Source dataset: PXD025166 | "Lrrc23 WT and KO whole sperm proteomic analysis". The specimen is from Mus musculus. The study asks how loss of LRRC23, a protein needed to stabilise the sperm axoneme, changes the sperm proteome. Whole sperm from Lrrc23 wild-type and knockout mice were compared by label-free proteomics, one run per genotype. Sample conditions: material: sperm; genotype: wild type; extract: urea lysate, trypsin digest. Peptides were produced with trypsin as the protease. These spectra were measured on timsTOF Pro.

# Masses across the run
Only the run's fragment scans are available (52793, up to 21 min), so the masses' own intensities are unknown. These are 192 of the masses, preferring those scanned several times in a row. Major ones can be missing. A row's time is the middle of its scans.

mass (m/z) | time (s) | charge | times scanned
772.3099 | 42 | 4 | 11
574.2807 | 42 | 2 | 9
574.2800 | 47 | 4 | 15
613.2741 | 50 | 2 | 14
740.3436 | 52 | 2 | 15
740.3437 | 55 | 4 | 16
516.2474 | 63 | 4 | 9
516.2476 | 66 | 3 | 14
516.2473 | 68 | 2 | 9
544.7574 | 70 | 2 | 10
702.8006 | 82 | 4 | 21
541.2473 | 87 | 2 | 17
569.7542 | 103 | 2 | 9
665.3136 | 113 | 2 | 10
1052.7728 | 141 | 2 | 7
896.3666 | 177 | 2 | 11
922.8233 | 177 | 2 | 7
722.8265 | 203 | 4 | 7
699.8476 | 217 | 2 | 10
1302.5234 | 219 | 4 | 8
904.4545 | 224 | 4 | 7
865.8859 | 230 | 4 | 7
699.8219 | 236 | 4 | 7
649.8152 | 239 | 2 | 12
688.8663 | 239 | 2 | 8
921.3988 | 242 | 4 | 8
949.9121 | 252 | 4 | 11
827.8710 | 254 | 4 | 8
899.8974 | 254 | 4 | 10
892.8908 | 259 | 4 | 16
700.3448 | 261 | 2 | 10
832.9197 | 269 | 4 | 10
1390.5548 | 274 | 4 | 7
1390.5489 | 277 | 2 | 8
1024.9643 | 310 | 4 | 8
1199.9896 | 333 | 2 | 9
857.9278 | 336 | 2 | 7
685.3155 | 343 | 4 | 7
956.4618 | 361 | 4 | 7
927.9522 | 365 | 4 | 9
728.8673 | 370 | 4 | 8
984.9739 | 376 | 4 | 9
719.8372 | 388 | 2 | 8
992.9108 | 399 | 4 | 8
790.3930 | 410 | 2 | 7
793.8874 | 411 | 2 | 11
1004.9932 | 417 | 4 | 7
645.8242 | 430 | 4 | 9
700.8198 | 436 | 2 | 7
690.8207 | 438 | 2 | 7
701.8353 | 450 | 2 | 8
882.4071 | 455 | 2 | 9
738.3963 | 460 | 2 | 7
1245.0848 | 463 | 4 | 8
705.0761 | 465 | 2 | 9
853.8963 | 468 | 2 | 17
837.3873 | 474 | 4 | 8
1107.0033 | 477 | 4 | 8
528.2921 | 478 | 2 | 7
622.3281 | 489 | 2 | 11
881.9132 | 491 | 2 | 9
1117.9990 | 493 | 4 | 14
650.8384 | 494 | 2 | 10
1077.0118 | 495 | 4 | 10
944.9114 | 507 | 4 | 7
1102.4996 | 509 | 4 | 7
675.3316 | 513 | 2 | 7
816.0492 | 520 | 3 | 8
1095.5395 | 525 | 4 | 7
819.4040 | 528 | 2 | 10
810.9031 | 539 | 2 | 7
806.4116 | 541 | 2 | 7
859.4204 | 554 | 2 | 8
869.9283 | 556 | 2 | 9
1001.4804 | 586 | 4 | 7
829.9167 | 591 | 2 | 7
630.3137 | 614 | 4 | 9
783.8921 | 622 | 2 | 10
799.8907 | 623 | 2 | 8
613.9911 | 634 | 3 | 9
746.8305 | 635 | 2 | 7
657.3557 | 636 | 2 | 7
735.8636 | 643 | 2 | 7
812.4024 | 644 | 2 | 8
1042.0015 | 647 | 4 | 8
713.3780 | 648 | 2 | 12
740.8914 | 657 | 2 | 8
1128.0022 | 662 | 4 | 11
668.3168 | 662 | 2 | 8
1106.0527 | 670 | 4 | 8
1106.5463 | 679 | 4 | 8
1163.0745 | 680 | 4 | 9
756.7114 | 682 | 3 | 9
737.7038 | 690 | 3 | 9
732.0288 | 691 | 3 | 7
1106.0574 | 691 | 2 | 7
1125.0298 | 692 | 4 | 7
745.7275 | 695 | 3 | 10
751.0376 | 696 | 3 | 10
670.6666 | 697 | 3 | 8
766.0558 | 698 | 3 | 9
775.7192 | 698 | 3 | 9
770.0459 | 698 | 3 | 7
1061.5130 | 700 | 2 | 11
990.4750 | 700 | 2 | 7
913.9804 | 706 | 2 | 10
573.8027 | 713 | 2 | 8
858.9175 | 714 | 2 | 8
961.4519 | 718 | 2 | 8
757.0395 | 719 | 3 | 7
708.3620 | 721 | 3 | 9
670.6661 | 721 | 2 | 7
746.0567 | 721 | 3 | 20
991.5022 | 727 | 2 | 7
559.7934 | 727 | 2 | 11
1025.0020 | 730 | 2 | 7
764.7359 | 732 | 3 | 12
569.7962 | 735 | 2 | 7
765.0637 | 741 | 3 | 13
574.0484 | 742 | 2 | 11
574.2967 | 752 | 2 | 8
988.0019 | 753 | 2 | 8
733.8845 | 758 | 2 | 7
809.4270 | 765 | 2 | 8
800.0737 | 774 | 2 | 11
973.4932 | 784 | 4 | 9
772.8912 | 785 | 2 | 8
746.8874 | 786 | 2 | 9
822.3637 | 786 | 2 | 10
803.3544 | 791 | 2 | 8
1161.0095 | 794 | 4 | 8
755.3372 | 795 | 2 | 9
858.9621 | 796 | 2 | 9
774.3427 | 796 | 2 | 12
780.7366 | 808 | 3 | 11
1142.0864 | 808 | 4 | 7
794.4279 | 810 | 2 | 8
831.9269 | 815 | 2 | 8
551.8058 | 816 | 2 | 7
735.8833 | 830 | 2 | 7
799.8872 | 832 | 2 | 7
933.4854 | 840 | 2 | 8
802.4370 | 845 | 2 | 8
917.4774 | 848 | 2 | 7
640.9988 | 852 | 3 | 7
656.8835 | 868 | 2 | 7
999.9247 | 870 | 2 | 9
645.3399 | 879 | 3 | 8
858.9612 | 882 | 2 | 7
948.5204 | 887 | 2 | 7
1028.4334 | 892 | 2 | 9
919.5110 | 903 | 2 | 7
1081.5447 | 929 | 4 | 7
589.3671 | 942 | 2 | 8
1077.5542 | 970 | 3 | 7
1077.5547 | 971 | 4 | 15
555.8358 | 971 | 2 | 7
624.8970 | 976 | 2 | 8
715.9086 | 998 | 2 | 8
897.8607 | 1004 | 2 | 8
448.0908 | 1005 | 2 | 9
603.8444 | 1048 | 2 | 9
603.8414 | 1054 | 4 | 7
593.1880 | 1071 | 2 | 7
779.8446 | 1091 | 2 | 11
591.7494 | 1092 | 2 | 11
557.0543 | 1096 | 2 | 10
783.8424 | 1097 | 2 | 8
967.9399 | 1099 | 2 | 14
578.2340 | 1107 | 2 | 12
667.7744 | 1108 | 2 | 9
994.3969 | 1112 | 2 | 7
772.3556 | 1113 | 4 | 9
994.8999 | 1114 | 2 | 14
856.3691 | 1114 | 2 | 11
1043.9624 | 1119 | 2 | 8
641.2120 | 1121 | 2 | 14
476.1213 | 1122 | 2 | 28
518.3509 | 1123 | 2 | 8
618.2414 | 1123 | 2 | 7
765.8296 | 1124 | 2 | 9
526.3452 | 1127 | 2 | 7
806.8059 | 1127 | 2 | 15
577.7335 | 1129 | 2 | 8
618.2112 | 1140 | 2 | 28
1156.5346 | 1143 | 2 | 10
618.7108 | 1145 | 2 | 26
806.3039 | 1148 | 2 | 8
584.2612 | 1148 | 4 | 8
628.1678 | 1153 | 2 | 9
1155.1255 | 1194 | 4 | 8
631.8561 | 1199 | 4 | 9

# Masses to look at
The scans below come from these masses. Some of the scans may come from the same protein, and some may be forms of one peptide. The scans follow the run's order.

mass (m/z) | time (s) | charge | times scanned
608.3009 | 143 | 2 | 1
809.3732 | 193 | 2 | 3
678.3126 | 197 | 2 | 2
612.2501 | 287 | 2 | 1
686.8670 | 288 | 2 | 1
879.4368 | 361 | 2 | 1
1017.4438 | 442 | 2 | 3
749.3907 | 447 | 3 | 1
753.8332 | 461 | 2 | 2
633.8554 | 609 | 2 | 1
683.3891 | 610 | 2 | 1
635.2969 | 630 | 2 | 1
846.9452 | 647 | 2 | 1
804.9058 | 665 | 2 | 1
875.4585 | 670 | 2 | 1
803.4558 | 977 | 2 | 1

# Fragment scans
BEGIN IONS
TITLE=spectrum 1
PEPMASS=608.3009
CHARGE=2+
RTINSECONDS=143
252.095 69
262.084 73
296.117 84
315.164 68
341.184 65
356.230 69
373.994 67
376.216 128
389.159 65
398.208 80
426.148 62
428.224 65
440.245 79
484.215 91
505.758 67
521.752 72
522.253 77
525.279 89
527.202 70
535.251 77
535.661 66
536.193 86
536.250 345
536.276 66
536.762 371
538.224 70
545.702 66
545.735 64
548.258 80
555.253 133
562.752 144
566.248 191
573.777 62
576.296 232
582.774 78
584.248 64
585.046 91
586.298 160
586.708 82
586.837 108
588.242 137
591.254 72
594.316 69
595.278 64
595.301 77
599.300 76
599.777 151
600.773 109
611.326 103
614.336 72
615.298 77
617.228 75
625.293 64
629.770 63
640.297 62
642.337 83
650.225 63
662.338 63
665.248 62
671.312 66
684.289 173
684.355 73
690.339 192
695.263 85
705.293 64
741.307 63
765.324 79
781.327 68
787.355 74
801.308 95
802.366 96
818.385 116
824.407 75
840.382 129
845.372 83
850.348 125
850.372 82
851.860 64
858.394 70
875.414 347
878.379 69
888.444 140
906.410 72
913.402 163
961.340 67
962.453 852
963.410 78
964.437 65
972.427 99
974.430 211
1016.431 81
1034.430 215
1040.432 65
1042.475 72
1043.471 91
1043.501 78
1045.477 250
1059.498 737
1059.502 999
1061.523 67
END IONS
Top hit: (+57.02)-VPSGQNAETQK, 0.90
From: N-alpha-acetyltransferase 50 (Naa50, Q6PGB6)
Fragment assignments: b3 at 341.184, y3 at 376.216, b4 at 398.208, int PSGQN at 484.215, y10-NH3++ at 521.752, y10-NH3++ M+1 at 522.253, int PSGQNA at 555.253, y5 at 576.296, precursor-H2O++ at 599.300, precursor-NH3++ at 599.777, b6 at 640.297, y6 at 690.339, y7 at 818.385, b8 at 840.382, y8-NH3 at 858.394, y8 at 875.414, y9 at 962.453, y10-NH3 at 1042.475, y10-NH3 M+1 at 1043.471, y10 at 1059.502

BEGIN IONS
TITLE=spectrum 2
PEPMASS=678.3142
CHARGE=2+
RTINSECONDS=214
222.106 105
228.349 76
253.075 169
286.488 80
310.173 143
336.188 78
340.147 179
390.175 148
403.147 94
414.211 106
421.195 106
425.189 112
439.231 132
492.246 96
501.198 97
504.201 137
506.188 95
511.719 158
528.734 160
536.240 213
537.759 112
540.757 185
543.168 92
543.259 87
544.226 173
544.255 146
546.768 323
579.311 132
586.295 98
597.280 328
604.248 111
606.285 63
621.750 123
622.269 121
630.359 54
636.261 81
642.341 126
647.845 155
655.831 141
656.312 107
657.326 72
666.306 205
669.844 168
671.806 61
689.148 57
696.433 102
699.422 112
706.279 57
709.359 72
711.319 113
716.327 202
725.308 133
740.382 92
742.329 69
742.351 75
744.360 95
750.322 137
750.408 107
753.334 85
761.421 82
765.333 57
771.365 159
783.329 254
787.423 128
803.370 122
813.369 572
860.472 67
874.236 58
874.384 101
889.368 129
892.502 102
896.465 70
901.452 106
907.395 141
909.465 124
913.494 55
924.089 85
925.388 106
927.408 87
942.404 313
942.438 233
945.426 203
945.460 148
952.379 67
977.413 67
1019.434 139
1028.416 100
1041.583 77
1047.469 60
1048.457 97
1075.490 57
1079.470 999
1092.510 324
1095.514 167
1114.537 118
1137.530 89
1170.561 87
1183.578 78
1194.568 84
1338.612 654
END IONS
Top hit: LYHEATSDTYR, 0.99
From: Transmembrane protein 70, mitochondrial (Tmem70, Q921N7)
Fragment assignments: b3 at 414.211, y3 at 439.231, y4-H2O at 536.240, b4 at 543.259, y6-NH3 at 725.308, y6 at 742.329, y7 at 813.369, y8-NH3 at 925.388, y8 at 942.404, y9 at 1079.470

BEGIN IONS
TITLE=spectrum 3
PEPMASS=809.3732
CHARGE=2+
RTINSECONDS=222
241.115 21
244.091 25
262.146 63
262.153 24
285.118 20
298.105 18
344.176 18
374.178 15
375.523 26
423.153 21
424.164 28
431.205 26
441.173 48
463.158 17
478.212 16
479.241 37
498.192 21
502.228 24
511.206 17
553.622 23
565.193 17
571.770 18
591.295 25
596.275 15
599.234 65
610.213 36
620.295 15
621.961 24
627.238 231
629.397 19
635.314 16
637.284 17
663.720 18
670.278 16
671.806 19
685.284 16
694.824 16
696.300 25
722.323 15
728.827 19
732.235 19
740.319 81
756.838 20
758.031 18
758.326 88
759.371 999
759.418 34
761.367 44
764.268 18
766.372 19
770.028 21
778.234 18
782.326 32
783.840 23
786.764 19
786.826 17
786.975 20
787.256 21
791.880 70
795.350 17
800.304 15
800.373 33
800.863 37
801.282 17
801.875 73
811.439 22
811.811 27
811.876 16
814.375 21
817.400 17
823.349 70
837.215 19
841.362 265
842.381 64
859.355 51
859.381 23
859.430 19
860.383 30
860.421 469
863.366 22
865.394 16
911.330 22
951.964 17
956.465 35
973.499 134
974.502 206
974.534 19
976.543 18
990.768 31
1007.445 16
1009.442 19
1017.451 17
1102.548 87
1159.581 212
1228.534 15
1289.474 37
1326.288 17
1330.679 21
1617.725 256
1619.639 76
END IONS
Top hit: (+57.02)-EGSQGELTPANSQSR, 0.35; or E(+57.02)GSQGELTPANSQSR, 0.25
The site of the modification is ambiguous.
From: COP9 signalosome complex subunit 1 (Gps1, G3UXW9), if the peptide is right
Fragment assignments (first sequence): b2 at 244.091, y2 at 262.153, b4-H2O at 441.173, b5-H2O at 498.192, y11-NH3++ at 571.770, y5 at 591.295, b6-H2O at 627.238, y12-H2O++ at 635.314, b7-H2O at 740.319, b7 at 758.326, y7 at 759.371, precursor-H2O++ at 800.373, precursor-NH3++ at 800.863, b8-H2O at 841.362, b8 at 859.381, y8 at 860.421, y9-NH3 at 956.465, y9 at 973.499, b10-H2O at 1009.442, y10 at 1102.548, y11 at 1159.581, b12 at 1228.534

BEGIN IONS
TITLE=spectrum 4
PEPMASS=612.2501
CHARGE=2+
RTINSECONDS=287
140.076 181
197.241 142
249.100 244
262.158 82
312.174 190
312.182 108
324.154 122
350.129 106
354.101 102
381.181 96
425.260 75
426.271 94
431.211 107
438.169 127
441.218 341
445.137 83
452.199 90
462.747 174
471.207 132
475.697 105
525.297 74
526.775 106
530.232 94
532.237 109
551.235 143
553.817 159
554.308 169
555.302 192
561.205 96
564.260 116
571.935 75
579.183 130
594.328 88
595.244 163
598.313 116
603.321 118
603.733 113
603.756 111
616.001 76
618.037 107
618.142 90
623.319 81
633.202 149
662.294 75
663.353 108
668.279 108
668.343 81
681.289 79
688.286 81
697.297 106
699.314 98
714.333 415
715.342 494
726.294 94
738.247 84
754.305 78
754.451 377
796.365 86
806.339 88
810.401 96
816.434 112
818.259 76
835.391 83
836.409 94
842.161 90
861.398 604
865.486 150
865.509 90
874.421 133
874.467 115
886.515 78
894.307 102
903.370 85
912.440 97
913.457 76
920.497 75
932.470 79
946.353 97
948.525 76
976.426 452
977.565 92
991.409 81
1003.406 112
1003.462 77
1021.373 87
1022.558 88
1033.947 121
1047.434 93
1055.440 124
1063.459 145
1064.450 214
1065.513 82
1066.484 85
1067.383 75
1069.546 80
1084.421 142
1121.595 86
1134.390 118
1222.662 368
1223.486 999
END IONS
Top hit: C(+57.02)SDFC(+57.02)IEHR, 0.99
From: Intraflagellar transport protein 140 homolog (Ift140, E9PY46)
Fragment assignments: y2 at 312.174, y6++ at 431.211, y3 at 441.218, y8++ at 532.237, y4 at 554.308, precursor-NH3++ at 603.733, y5-NH3 at 697.297, y5 at 714.333, y6 at 861.398, b7-H2O at 894.307, y7 at 976.426, y8 at 1063.459, precursor at 1223.486

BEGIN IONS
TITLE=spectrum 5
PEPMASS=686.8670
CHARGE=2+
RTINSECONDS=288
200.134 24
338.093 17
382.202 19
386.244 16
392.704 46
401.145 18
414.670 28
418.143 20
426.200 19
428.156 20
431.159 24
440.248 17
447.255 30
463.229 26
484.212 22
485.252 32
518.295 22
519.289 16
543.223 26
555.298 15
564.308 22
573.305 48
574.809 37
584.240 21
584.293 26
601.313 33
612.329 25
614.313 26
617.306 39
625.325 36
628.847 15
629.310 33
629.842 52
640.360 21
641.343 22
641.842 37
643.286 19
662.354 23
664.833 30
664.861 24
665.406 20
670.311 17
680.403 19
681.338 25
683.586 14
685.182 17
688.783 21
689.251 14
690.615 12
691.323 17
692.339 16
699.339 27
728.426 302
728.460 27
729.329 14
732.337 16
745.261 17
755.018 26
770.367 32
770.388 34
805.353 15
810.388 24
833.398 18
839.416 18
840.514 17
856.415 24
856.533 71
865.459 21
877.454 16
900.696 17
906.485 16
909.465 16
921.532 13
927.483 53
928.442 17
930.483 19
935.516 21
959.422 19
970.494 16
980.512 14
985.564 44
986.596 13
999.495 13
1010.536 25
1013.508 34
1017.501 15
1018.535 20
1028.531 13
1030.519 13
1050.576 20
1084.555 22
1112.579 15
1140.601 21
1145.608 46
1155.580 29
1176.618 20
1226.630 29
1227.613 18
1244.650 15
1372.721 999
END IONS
Top hit: (+57.02)-GLC(+57.02)EKPLASAAAK, 0.80
From: Transportin-3 (Tnpo3, Q6P2B1), if the peptide is right
Fragment assignments: int PLASA at 440.248, y5 at 447.255, y6 at 518.295, y11-H2O++ at 564.308, y11++ at 573.305, y12++ at 629.842, y8 at 728.426, y9 at 856.533, b8-NH3 at 909.465, y10 at 985.564, b9 at 1013.508, b10 at 1084.555, y11 at 1145.608, b11 at 1155.580, b12 at 1226.630, precursor at 1372.721

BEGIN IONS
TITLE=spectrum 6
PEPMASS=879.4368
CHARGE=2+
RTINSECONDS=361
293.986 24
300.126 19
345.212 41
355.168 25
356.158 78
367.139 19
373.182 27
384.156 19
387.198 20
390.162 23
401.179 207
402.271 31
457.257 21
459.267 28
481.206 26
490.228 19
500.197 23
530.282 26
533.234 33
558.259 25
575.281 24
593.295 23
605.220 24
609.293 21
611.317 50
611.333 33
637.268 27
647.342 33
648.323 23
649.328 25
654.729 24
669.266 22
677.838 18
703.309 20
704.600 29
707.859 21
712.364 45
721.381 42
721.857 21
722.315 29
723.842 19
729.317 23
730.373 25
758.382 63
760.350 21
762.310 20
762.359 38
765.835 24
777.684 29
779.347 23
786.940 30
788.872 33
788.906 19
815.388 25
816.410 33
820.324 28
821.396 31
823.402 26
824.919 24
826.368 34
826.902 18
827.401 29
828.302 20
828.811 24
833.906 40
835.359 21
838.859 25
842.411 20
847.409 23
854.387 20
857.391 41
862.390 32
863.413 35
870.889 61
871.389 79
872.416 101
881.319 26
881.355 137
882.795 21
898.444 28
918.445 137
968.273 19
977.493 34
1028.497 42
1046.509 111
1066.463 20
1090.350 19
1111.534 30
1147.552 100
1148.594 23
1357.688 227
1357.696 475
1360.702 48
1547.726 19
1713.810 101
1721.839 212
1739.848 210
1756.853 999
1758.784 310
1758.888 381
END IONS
Top hit: (+57.02)-ANGTPITQGVDTSNPTK, 0.75
From: Ig lambda-2 chain C region (Iglc2, P01844) (or a close relative), if the peptide is right
Fragment assignments: b3 at 300.126, y3 at 345.212, a4 at 373.182, b4-NH3 at 384.156, b4 at 401.179, b5-NH3 at 481.206, b6-H2O at 593.295, b6 at 611.317, y6 at 647.342, b7 at 712.364, y15++ at 758.382, y7 at 762.359, b8-NH3 at 823.402, y9 at 918.445, y10-H2O at 1028.497, y10 at 1046.509, b11 at 1111.534, y11 at 1147.552, y13 at 1357.696

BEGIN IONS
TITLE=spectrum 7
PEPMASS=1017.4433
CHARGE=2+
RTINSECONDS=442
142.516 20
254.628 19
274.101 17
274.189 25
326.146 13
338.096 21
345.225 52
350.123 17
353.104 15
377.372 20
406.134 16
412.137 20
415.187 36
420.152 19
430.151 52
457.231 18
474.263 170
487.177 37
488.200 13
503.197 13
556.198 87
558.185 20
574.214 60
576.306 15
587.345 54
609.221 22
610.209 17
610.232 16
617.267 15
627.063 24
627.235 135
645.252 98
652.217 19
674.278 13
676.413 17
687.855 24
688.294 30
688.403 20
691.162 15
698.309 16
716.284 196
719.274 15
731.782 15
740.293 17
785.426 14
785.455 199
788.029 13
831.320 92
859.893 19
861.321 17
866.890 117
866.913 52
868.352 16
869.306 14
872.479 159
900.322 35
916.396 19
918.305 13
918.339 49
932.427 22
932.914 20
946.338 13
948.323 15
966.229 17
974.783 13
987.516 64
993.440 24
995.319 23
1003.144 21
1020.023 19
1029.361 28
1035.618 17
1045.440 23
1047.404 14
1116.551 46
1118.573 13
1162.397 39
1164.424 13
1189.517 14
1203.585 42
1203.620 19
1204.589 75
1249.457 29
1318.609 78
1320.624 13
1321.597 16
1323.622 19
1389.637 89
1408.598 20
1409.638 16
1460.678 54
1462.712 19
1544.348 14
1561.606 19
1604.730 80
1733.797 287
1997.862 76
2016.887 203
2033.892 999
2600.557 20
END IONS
Top hit: (+57.02)-DEQGSAADSEDSPTIEAVR, 0.65; or DE(+57.02)QGSAADSEDSPTIEAVR, 0.05
The site of the modification is ambiguous.
From: Delta-aminolevulinic acid dehydratase (Alad, P10518), if the peptide is right
Fragment assignments (first sequence): a2 at 274.101, y2 at 274.189, y3 at 345.225, b3 at 430.151, y4 at 474.263, b4 at 487.177, b5-H2O at 556.198, b5 at 574.214, y5 at 587.345, b6-H2O at 627.235, b6 at 645.252, a7 at 688.294, y6 at 688.403, b7 at 716.284, y7 at 785.455, b8 at 831.320, y17++ at 866.913, y8 at 872.479, b9-H2O at 900.322, b9 at 918.339, y9 at 987.516, b10-H2O at 1029.361, b10 at 1047.404, y10 at 1116.551, b11 at 1162.397, y11 at 1203.585, b12 at 1249.457, y12 at 1318.609, y13 at 1389.637, y14 at 1460.678, y16 at 1604.730, precursor at 2033.892

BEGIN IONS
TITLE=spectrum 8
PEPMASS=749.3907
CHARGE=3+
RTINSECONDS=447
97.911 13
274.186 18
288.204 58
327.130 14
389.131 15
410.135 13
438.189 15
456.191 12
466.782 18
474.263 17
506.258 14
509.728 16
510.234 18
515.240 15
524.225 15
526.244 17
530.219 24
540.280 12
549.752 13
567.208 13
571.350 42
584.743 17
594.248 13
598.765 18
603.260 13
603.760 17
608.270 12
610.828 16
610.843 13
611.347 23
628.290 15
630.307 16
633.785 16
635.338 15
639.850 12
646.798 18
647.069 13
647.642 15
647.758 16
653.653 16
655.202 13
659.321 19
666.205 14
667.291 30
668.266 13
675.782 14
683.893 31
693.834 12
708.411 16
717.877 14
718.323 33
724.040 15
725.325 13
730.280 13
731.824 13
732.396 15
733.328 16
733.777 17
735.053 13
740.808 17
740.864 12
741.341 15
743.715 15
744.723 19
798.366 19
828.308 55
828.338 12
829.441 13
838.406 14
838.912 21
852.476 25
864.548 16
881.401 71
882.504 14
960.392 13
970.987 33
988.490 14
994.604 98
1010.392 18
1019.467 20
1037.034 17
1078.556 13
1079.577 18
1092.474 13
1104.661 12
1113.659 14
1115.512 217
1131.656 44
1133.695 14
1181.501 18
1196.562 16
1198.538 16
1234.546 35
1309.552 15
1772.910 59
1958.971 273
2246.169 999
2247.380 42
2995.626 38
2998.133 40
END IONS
Top hit: LSTLRPIVNHPHYEDADLR, 0.99
From: Probable C-mannosyltransferase DPY19L2 (Dpy19l2, P0CW70)
Fragment assignments: y2 at 288.204, y4 at 474.263, y8++ at 509.728, y8++ M+1 at 510.234, y9-NH3++ at 549.752, b5 at 571.350, y6 at 718.323, precursor-NH3+++ at 743.715, b14++ at 829.441, y14++ at 838.406, y14++ M+1 at 838.912, y7 at 881.401, b17-H2O++ at 970.987, b9 at 994.604, b10-H2O at 1113.659, y9 at 1115.512, b10 at 1131.656, y10-H2O at 1234.546, b15 at 1772.910, b17 at 1958.971, precursor at 2246.169

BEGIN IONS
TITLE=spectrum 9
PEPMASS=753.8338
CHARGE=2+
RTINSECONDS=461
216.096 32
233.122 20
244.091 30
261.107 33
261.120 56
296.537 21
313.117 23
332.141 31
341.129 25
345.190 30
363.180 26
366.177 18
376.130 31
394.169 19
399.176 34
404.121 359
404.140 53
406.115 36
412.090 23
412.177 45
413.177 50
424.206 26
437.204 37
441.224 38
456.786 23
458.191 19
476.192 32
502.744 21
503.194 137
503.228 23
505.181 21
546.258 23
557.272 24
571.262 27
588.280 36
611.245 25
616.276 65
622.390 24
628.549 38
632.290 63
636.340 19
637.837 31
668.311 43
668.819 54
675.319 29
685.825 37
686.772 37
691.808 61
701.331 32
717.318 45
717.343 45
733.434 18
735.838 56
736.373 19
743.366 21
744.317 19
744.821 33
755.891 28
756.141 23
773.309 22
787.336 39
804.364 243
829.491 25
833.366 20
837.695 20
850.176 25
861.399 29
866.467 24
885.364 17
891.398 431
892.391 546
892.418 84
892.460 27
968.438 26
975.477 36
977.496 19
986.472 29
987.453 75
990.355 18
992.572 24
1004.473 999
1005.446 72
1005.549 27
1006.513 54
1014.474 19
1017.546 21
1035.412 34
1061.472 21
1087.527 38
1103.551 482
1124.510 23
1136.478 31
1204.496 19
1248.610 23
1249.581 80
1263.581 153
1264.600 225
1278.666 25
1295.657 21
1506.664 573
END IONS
Top hit: (+57.02)-DAC(+57.02)VISSEFHER, 0.55; or D(+57.02)AC(+57.02)VISSEFHER, 0.10
The site of the modification is ambiguous.
From: Transmembrane 9 superfamily member 2 (Tm9sf2, P58021), if the peptide is right
Fragment assignments (first sequence): a2 at 216.096, b2 at 244.091, a3 at 376.130, y6-NH3++ at 394.169, b3 at 404.121, y7-H2O++ at 437.204, y3 at 441.224, y8++ at 502.744, b4 at 503.194, y4-NH3 at 571.262, y4 at 588.280, b5 at 616.276, y10++ at 632.290, y5 at 717.343, precursor-H2O++ at 744.821, y6-NH3 at 787.336, y6 at 804.364, y7 at 891.398, y8-H2O at 986.472, y8-NH3 at 987.453, y8 at 1004.473, y9 at 1103.551, y10 at 1263.581, precursor at 1506.664

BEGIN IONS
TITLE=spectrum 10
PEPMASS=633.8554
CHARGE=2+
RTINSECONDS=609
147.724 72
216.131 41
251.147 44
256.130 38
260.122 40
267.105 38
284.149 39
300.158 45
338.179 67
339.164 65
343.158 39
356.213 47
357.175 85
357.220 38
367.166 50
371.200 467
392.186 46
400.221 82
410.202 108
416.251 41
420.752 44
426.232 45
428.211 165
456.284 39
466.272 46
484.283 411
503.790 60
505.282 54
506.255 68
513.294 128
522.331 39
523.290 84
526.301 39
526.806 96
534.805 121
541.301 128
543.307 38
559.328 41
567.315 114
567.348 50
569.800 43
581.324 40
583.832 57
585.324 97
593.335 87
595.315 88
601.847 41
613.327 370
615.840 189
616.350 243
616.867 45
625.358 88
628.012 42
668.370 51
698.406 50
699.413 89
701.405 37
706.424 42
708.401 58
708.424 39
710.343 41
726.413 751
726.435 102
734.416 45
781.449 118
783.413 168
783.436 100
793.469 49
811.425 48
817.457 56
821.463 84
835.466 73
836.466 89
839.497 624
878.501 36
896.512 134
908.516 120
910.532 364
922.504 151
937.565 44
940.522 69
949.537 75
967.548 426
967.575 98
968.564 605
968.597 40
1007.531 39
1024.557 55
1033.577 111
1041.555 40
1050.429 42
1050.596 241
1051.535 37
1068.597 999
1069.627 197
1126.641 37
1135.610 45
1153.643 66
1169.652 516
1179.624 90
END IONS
Top hit: PTTGAIIEIHSK, 0.99
From: Seipin (Bscl2, Q9Z2E9)
Fragment assignments: y2-H2O at 216.131, int TTG at 260.122, b3 at 300.158, int IHS at 338.179, b4-H2O at 339.164, b4 at 357.175, y3 at 371.200, a5 at 400.221, b5-H2O at 410.202, b5 at 428.211, y4-H2O at 466.272, y4 at 484.283, b6-H2O at 523.290, y10-NH3++ at 526.301, y10++ at 534.805, b6 at 541.301, y11++ at 585.324, y5-H2O at 595.315, y5 at 613.327, y6-H2O at 708.401, y6 at 726.413, b8 at 783.436, y7 at 839.497, b9-H2O at 878.501, b9 at 896.512, y8 at 910.532, y9-H2O at 949.537, y9 at 967.548, b10 at 1033.577, y10-H2O at 1050.596, y10 at 1068.597, y11 at 1169.652

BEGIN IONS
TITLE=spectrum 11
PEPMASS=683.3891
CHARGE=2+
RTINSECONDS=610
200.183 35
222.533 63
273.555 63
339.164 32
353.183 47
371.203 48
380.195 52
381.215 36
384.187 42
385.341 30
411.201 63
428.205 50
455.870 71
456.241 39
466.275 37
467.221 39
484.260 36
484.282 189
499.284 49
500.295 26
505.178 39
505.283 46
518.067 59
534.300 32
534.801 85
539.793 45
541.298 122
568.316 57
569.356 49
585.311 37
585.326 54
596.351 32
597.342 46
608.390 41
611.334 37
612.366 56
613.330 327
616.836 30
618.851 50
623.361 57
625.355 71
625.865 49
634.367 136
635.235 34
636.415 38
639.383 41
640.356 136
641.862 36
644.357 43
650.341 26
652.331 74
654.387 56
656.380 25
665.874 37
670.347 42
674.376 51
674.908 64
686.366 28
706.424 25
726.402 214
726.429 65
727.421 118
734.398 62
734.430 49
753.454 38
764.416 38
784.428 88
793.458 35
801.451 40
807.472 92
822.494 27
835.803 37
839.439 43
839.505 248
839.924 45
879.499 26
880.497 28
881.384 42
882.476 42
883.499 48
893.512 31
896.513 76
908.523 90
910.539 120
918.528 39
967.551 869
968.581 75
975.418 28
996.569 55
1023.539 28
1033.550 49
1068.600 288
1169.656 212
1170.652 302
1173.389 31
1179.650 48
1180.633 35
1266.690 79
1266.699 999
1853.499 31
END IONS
Compared with scan 10, this peptide measures about 99.07 Da heavier. The peaks in common include that scan's y6, y7, y8, y9, y10, y10++, y11 and y11++. Moved by the same mass: scan 10's b4 to 456.241 (b5 here), b6 to 640.356 (b7 here).
Top hit: VPTTGAIIEIHSK, 0.99
From: Seipin (Bscl2, Q9Z2E9)
Fragment assignments: y3 at 371.203, b4-H2O at 381.215, b5 at 456.241, y4-H2O at 466.275, int EIHS at 467.221, y4 at 484.282, y10++ at 534.801, int PTTGAI at 541.298, y11++ at 585.326, a7 at 612.366, y5 at 613.330, y12-NH3++ at 625.355, b7 at 640.356, precursor-H2O++ at 674.376, y6 at 726.402, b8 at 753.454, y7 at 839.505, b9 at 882.476, y8-NH3 at 893.512, y8 at 910.539, y9 at 967.551, y10 at 1068.600, y11 at 1169.656, y11 M+1 at 1170.652, y12 at 1266.699

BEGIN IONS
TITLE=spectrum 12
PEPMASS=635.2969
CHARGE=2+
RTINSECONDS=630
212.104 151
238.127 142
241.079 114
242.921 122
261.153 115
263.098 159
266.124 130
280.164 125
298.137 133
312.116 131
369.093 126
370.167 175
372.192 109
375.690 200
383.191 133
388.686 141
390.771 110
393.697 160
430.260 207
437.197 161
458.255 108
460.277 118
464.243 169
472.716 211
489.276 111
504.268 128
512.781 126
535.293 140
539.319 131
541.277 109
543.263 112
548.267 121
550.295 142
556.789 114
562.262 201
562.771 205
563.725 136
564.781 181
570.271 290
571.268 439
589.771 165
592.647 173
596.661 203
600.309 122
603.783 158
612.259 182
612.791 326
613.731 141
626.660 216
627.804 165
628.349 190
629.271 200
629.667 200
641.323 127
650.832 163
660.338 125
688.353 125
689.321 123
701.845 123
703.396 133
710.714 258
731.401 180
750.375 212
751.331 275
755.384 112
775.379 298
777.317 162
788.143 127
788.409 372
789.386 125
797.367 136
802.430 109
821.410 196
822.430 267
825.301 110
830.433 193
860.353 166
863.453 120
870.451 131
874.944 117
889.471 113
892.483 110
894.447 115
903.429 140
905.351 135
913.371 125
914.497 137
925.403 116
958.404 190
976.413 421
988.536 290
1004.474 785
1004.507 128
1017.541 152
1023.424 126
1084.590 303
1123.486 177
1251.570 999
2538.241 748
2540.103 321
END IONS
Top hit: (+57.02)-AHTDFFEAFK, 0.75
From: COP9 signalosome complex subunit 2 (Cops2, P61202), if the peptide is right
Fragment assignments: a2 at 238.127, b2 at 266.124, y9-H2O++ at 562.262, y9++ at 571.268, b5 at 629.271, y5 at 641.323, y6 at 788.409, y7 at 903.429, b8-H2O at 958.404, b8 at 976.413, y8 at 1004.474, b9 at 1123.486

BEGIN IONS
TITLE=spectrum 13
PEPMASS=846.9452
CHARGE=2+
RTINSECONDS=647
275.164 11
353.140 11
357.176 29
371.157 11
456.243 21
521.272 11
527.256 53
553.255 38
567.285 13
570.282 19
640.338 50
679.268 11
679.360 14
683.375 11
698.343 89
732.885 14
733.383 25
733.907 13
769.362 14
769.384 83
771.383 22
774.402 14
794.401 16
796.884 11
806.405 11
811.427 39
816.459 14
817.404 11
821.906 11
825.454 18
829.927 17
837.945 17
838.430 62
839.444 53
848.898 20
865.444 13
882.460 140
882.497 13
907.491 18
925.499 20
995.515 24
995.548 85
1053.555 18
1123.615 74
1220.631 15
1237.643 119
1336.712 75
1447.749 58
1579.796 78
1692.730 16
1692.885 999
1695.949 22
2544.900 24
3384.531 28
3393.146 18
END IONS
Top hit: IDQVNQLLELDHQK, 0.99
From: COP9 signalosome complex subunit 2 (Cops2, P61202)
Fragment assignments: b3 at 357.176, b4 at 456.243, y4 at 527.256, b5-NH3 at 553.255, b5 at 570.282, y5 at 640.338, b6 at 698.343, y12++ at 732.885, y12++ M+1 at 733.383, y6 at 769.384, b7-NH3 at 794.401, b7 at 811.427, precursor-H2O++ at 837.945, precursor-NH3++ at 838.430, y7-NH3 at 865.444, y7 at 882.460, b8-NH3 at 907.491, y8 at 995.548, b9 at 1053.555, y9 at 1123.615, y10-NH3 at 1220.631, y10 at 1237.643, y11 at 1336.712, y12-NH3 at 1447.749, y13 at 1579.796, precursor at 1692.885

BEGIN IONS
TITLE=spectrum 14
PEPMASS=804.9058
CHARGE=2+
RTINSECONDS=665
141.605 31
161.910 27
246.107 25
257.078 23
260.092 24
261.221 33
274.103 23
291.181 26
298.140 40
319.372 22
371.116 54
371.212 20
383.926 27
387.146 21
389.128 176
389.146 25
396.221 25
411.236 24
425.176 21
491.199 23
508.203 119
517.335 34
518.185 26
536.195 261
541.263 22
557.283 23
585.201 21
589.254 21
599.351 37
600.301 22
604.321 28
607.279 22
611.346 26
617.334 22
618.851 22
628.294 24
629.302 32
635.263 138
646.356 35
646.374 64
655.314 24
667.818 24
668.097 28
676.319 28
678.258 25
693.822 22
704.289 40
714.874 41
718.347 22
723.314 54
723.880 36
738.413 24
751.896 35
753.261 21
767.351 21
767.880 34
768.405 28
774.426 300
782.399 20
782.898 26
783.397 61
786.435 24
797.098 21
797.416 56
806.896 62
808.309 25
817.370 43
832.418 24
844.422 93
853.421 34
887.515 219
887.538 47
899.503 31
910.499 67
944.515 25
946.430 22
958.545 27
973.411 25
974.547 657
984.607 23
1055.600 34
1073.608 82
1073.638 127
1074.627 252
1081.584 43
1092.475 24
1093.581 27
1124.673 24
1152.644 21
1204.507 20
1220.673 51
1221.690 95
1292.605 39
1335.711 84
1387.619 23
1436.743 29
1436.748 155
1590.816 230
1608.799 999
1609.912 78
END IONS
Top hit: (+57.02)-DTDFVSLQEELKK, 0.85
From: Sarcolemmal membrane-associated protein (Slmap, Q3URD3)
Fragment assignments: a2 at 246.107, b2 at 274.103, b3-H2O at 371.116, int QEE at 387.146, b3 at 389.128, a4 at 508.203, y4 at 517.335, b4-H2O at 518.185, b4 at 536.195, b5 at 635.263, y5 at 646.374, b6-H2O at 704.289, y6 at 774.426, b7-H2O at 817.370, y7 at 887.515, y8 at 974.547, y9-H2O at 1055.600, y9 at 1073.608, b9 at 1092.475, b10-NH3 at 1204.507, y10 at 1220.673, y11 at 1335.711, y12 at 1436.748, precursor at 1608.799

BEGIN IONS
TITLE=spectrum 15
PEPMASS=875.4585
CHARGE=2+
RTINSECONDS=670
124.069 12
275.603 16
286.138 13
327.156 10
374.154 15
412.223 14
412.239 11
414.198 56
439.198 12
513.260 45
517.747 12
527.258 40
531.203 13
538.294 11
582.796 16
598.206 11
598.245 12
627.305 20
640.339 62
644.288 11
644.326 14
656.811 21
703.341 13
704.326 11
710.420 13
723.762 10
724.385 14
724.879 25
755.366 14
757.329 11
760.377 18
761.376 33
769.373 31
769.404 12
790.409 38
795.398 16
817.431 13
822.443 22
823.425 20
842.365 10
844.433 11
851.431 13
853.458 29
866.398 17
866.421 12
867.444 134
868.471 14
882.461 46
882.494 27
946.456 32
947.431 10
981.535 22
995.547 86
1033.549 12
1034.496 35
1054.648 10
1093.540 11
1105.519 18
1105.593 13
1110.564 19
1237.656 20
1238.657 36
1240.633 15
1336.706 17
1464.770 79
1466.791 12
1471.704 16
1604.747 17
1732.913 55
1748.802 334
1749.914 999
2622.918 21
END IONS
Compared with scan 13, the neutral mass is about 57.03 Da heavier. The peaks in common include scan 13's y4, y5, y6, y7, y8, y10 and y11. Moved by the same mass: that scan's b3 to 414.198, b4 to 513.260, b5 to 627.305, b6 to 755.366, b9 to 1110.564.
Top hit: (+57.02)-IDQVNQLLELDHQK, 0.85
From: COP9 signalosome complex subunit 2 (Cops2, P61202)
Fragment assignments: b2 at 286.138, y3 at 412.223, b3 at 414.198, b4 at 513.260, y4 at 527.258, b5 at 627.305, y5 at 640.339, y12-NH3++ at 724.385, b6 at 755.366, y6 at 769.373, y13++ at 790.409, b7-NH3 at 851.431, y7 at 882.461, b8 at 981.535, y8 at 995.547, b9-NH3 at 1093.540, y9-H2O at 1105.593, b9 at 1110.564, y10 at 1237.656, y11 at 1336.706, y12 at 1464.770, precursor at 1749.914

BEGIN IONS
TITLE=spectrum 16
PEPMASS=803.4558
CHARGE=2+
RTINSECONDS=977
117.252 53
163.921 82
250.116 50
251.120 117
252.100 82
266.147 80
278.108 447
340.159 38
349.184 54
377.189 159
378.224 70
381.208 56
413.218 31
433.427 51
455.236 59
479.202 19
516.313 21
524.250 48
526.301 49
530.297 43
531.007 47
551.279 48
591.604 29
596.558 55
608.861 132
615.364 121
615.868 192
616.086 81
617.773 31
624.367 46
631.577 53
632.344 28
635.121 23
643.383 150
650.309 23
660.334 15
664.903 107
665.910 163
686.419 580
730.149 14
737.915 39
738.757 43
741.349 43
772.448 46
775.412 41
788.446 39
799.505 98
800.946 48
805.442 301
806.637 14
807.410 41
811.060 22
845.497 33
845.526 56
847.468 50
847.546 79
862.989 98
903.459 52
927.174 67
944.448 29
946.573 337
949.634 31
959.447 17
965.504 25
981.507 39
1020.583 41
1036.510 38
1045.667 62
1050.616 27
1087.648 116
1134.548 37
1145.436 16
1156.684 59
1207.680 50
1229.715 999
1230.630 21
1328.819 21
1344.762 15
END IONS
Top hit: (+57.02)-GYVPSVFIPISTIR, 0.35
From: Signal transducer and activator of transcription (Stat4, Q3V157), if the peptide is right
Fragment assignments: a2 at 250.116, b2 at 278.108, a3 at 349.184, b3 at 377.189, y11++ at 615.364, a6 at 632.344, b6 at 660.334, y12++ at 664.903, y6 at 686.419, y13-NH3++ at 737.915, y7 at 799.505, b7 at 807.410, y8 at 946.573, y11 at 1229.715, y12 at 1328.819

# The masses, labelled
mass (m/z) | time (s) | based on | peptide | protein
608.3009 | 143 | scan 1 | (+57.02)-VPSGQNAETQK | Naa50
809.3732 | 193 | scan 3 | (+57.02)-EGSQGELTPANSQSR (only a guess) | Gps1, if the peptide is right
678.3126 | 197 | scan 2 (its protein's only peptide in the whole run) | LYHEATSDTYR | Tmem70 (rests on one peptide)
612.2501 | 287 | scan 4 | C(+57.02)SDFC(+57.02)IEHR | Ift140
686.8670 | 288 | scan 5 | (+57.02)-GLC(+57.02)EKPLASAAAK (uncertain) | Tnpo3, if the peptide is right
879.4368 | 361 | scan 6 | (+57.02)-ANGTPITQGVDTSNPTK (uncertain) | Iglc2 (or a close relative), if the peptide is right
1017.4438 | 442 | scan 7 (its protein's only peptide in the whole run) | (+57.02)-DEQGSAADSEDSPTIEAVR (uncertain) | Alad, if the peptide is right (rests on one peptide)
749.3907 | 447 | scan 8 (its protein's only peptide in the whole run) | LSTLRPIVNHPHYEDADLR | Dpy19l2 (rests on one peptide)
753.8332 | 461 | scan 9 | (+57.02)-DAC(+57.02)VISSEFHER (uncertain) | Tm9sf2, if the peptide is right
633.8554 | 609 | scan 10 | PTTGAIIEIHSK | Bscl2
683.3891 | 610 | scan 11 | VPTTGAIIEIHSK | Bscl2
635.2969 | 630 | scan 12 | (+57.02)-AHTDFFEAFK (uncertain) | Cops2, if the peptide is right
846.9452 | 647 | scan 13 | IDQVNQLLELDHQK | Cops2
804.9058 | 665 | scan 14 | (+57.02)-DTDFVSLQEELKK | Slmap
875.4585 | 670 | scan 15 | (+57.02)-IDQVNQLLELDHQK | Cops2
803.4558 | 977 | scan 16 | (+57.02)-GYVPSVFIPISTIR (only a guess) | Stat4, if the peptide is right

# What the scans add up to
- Scans 10 and 11: 2 peptides of Seipin (Bscl2, Q9Z2E9). These scans cover residues 193-205 of its 383 residues.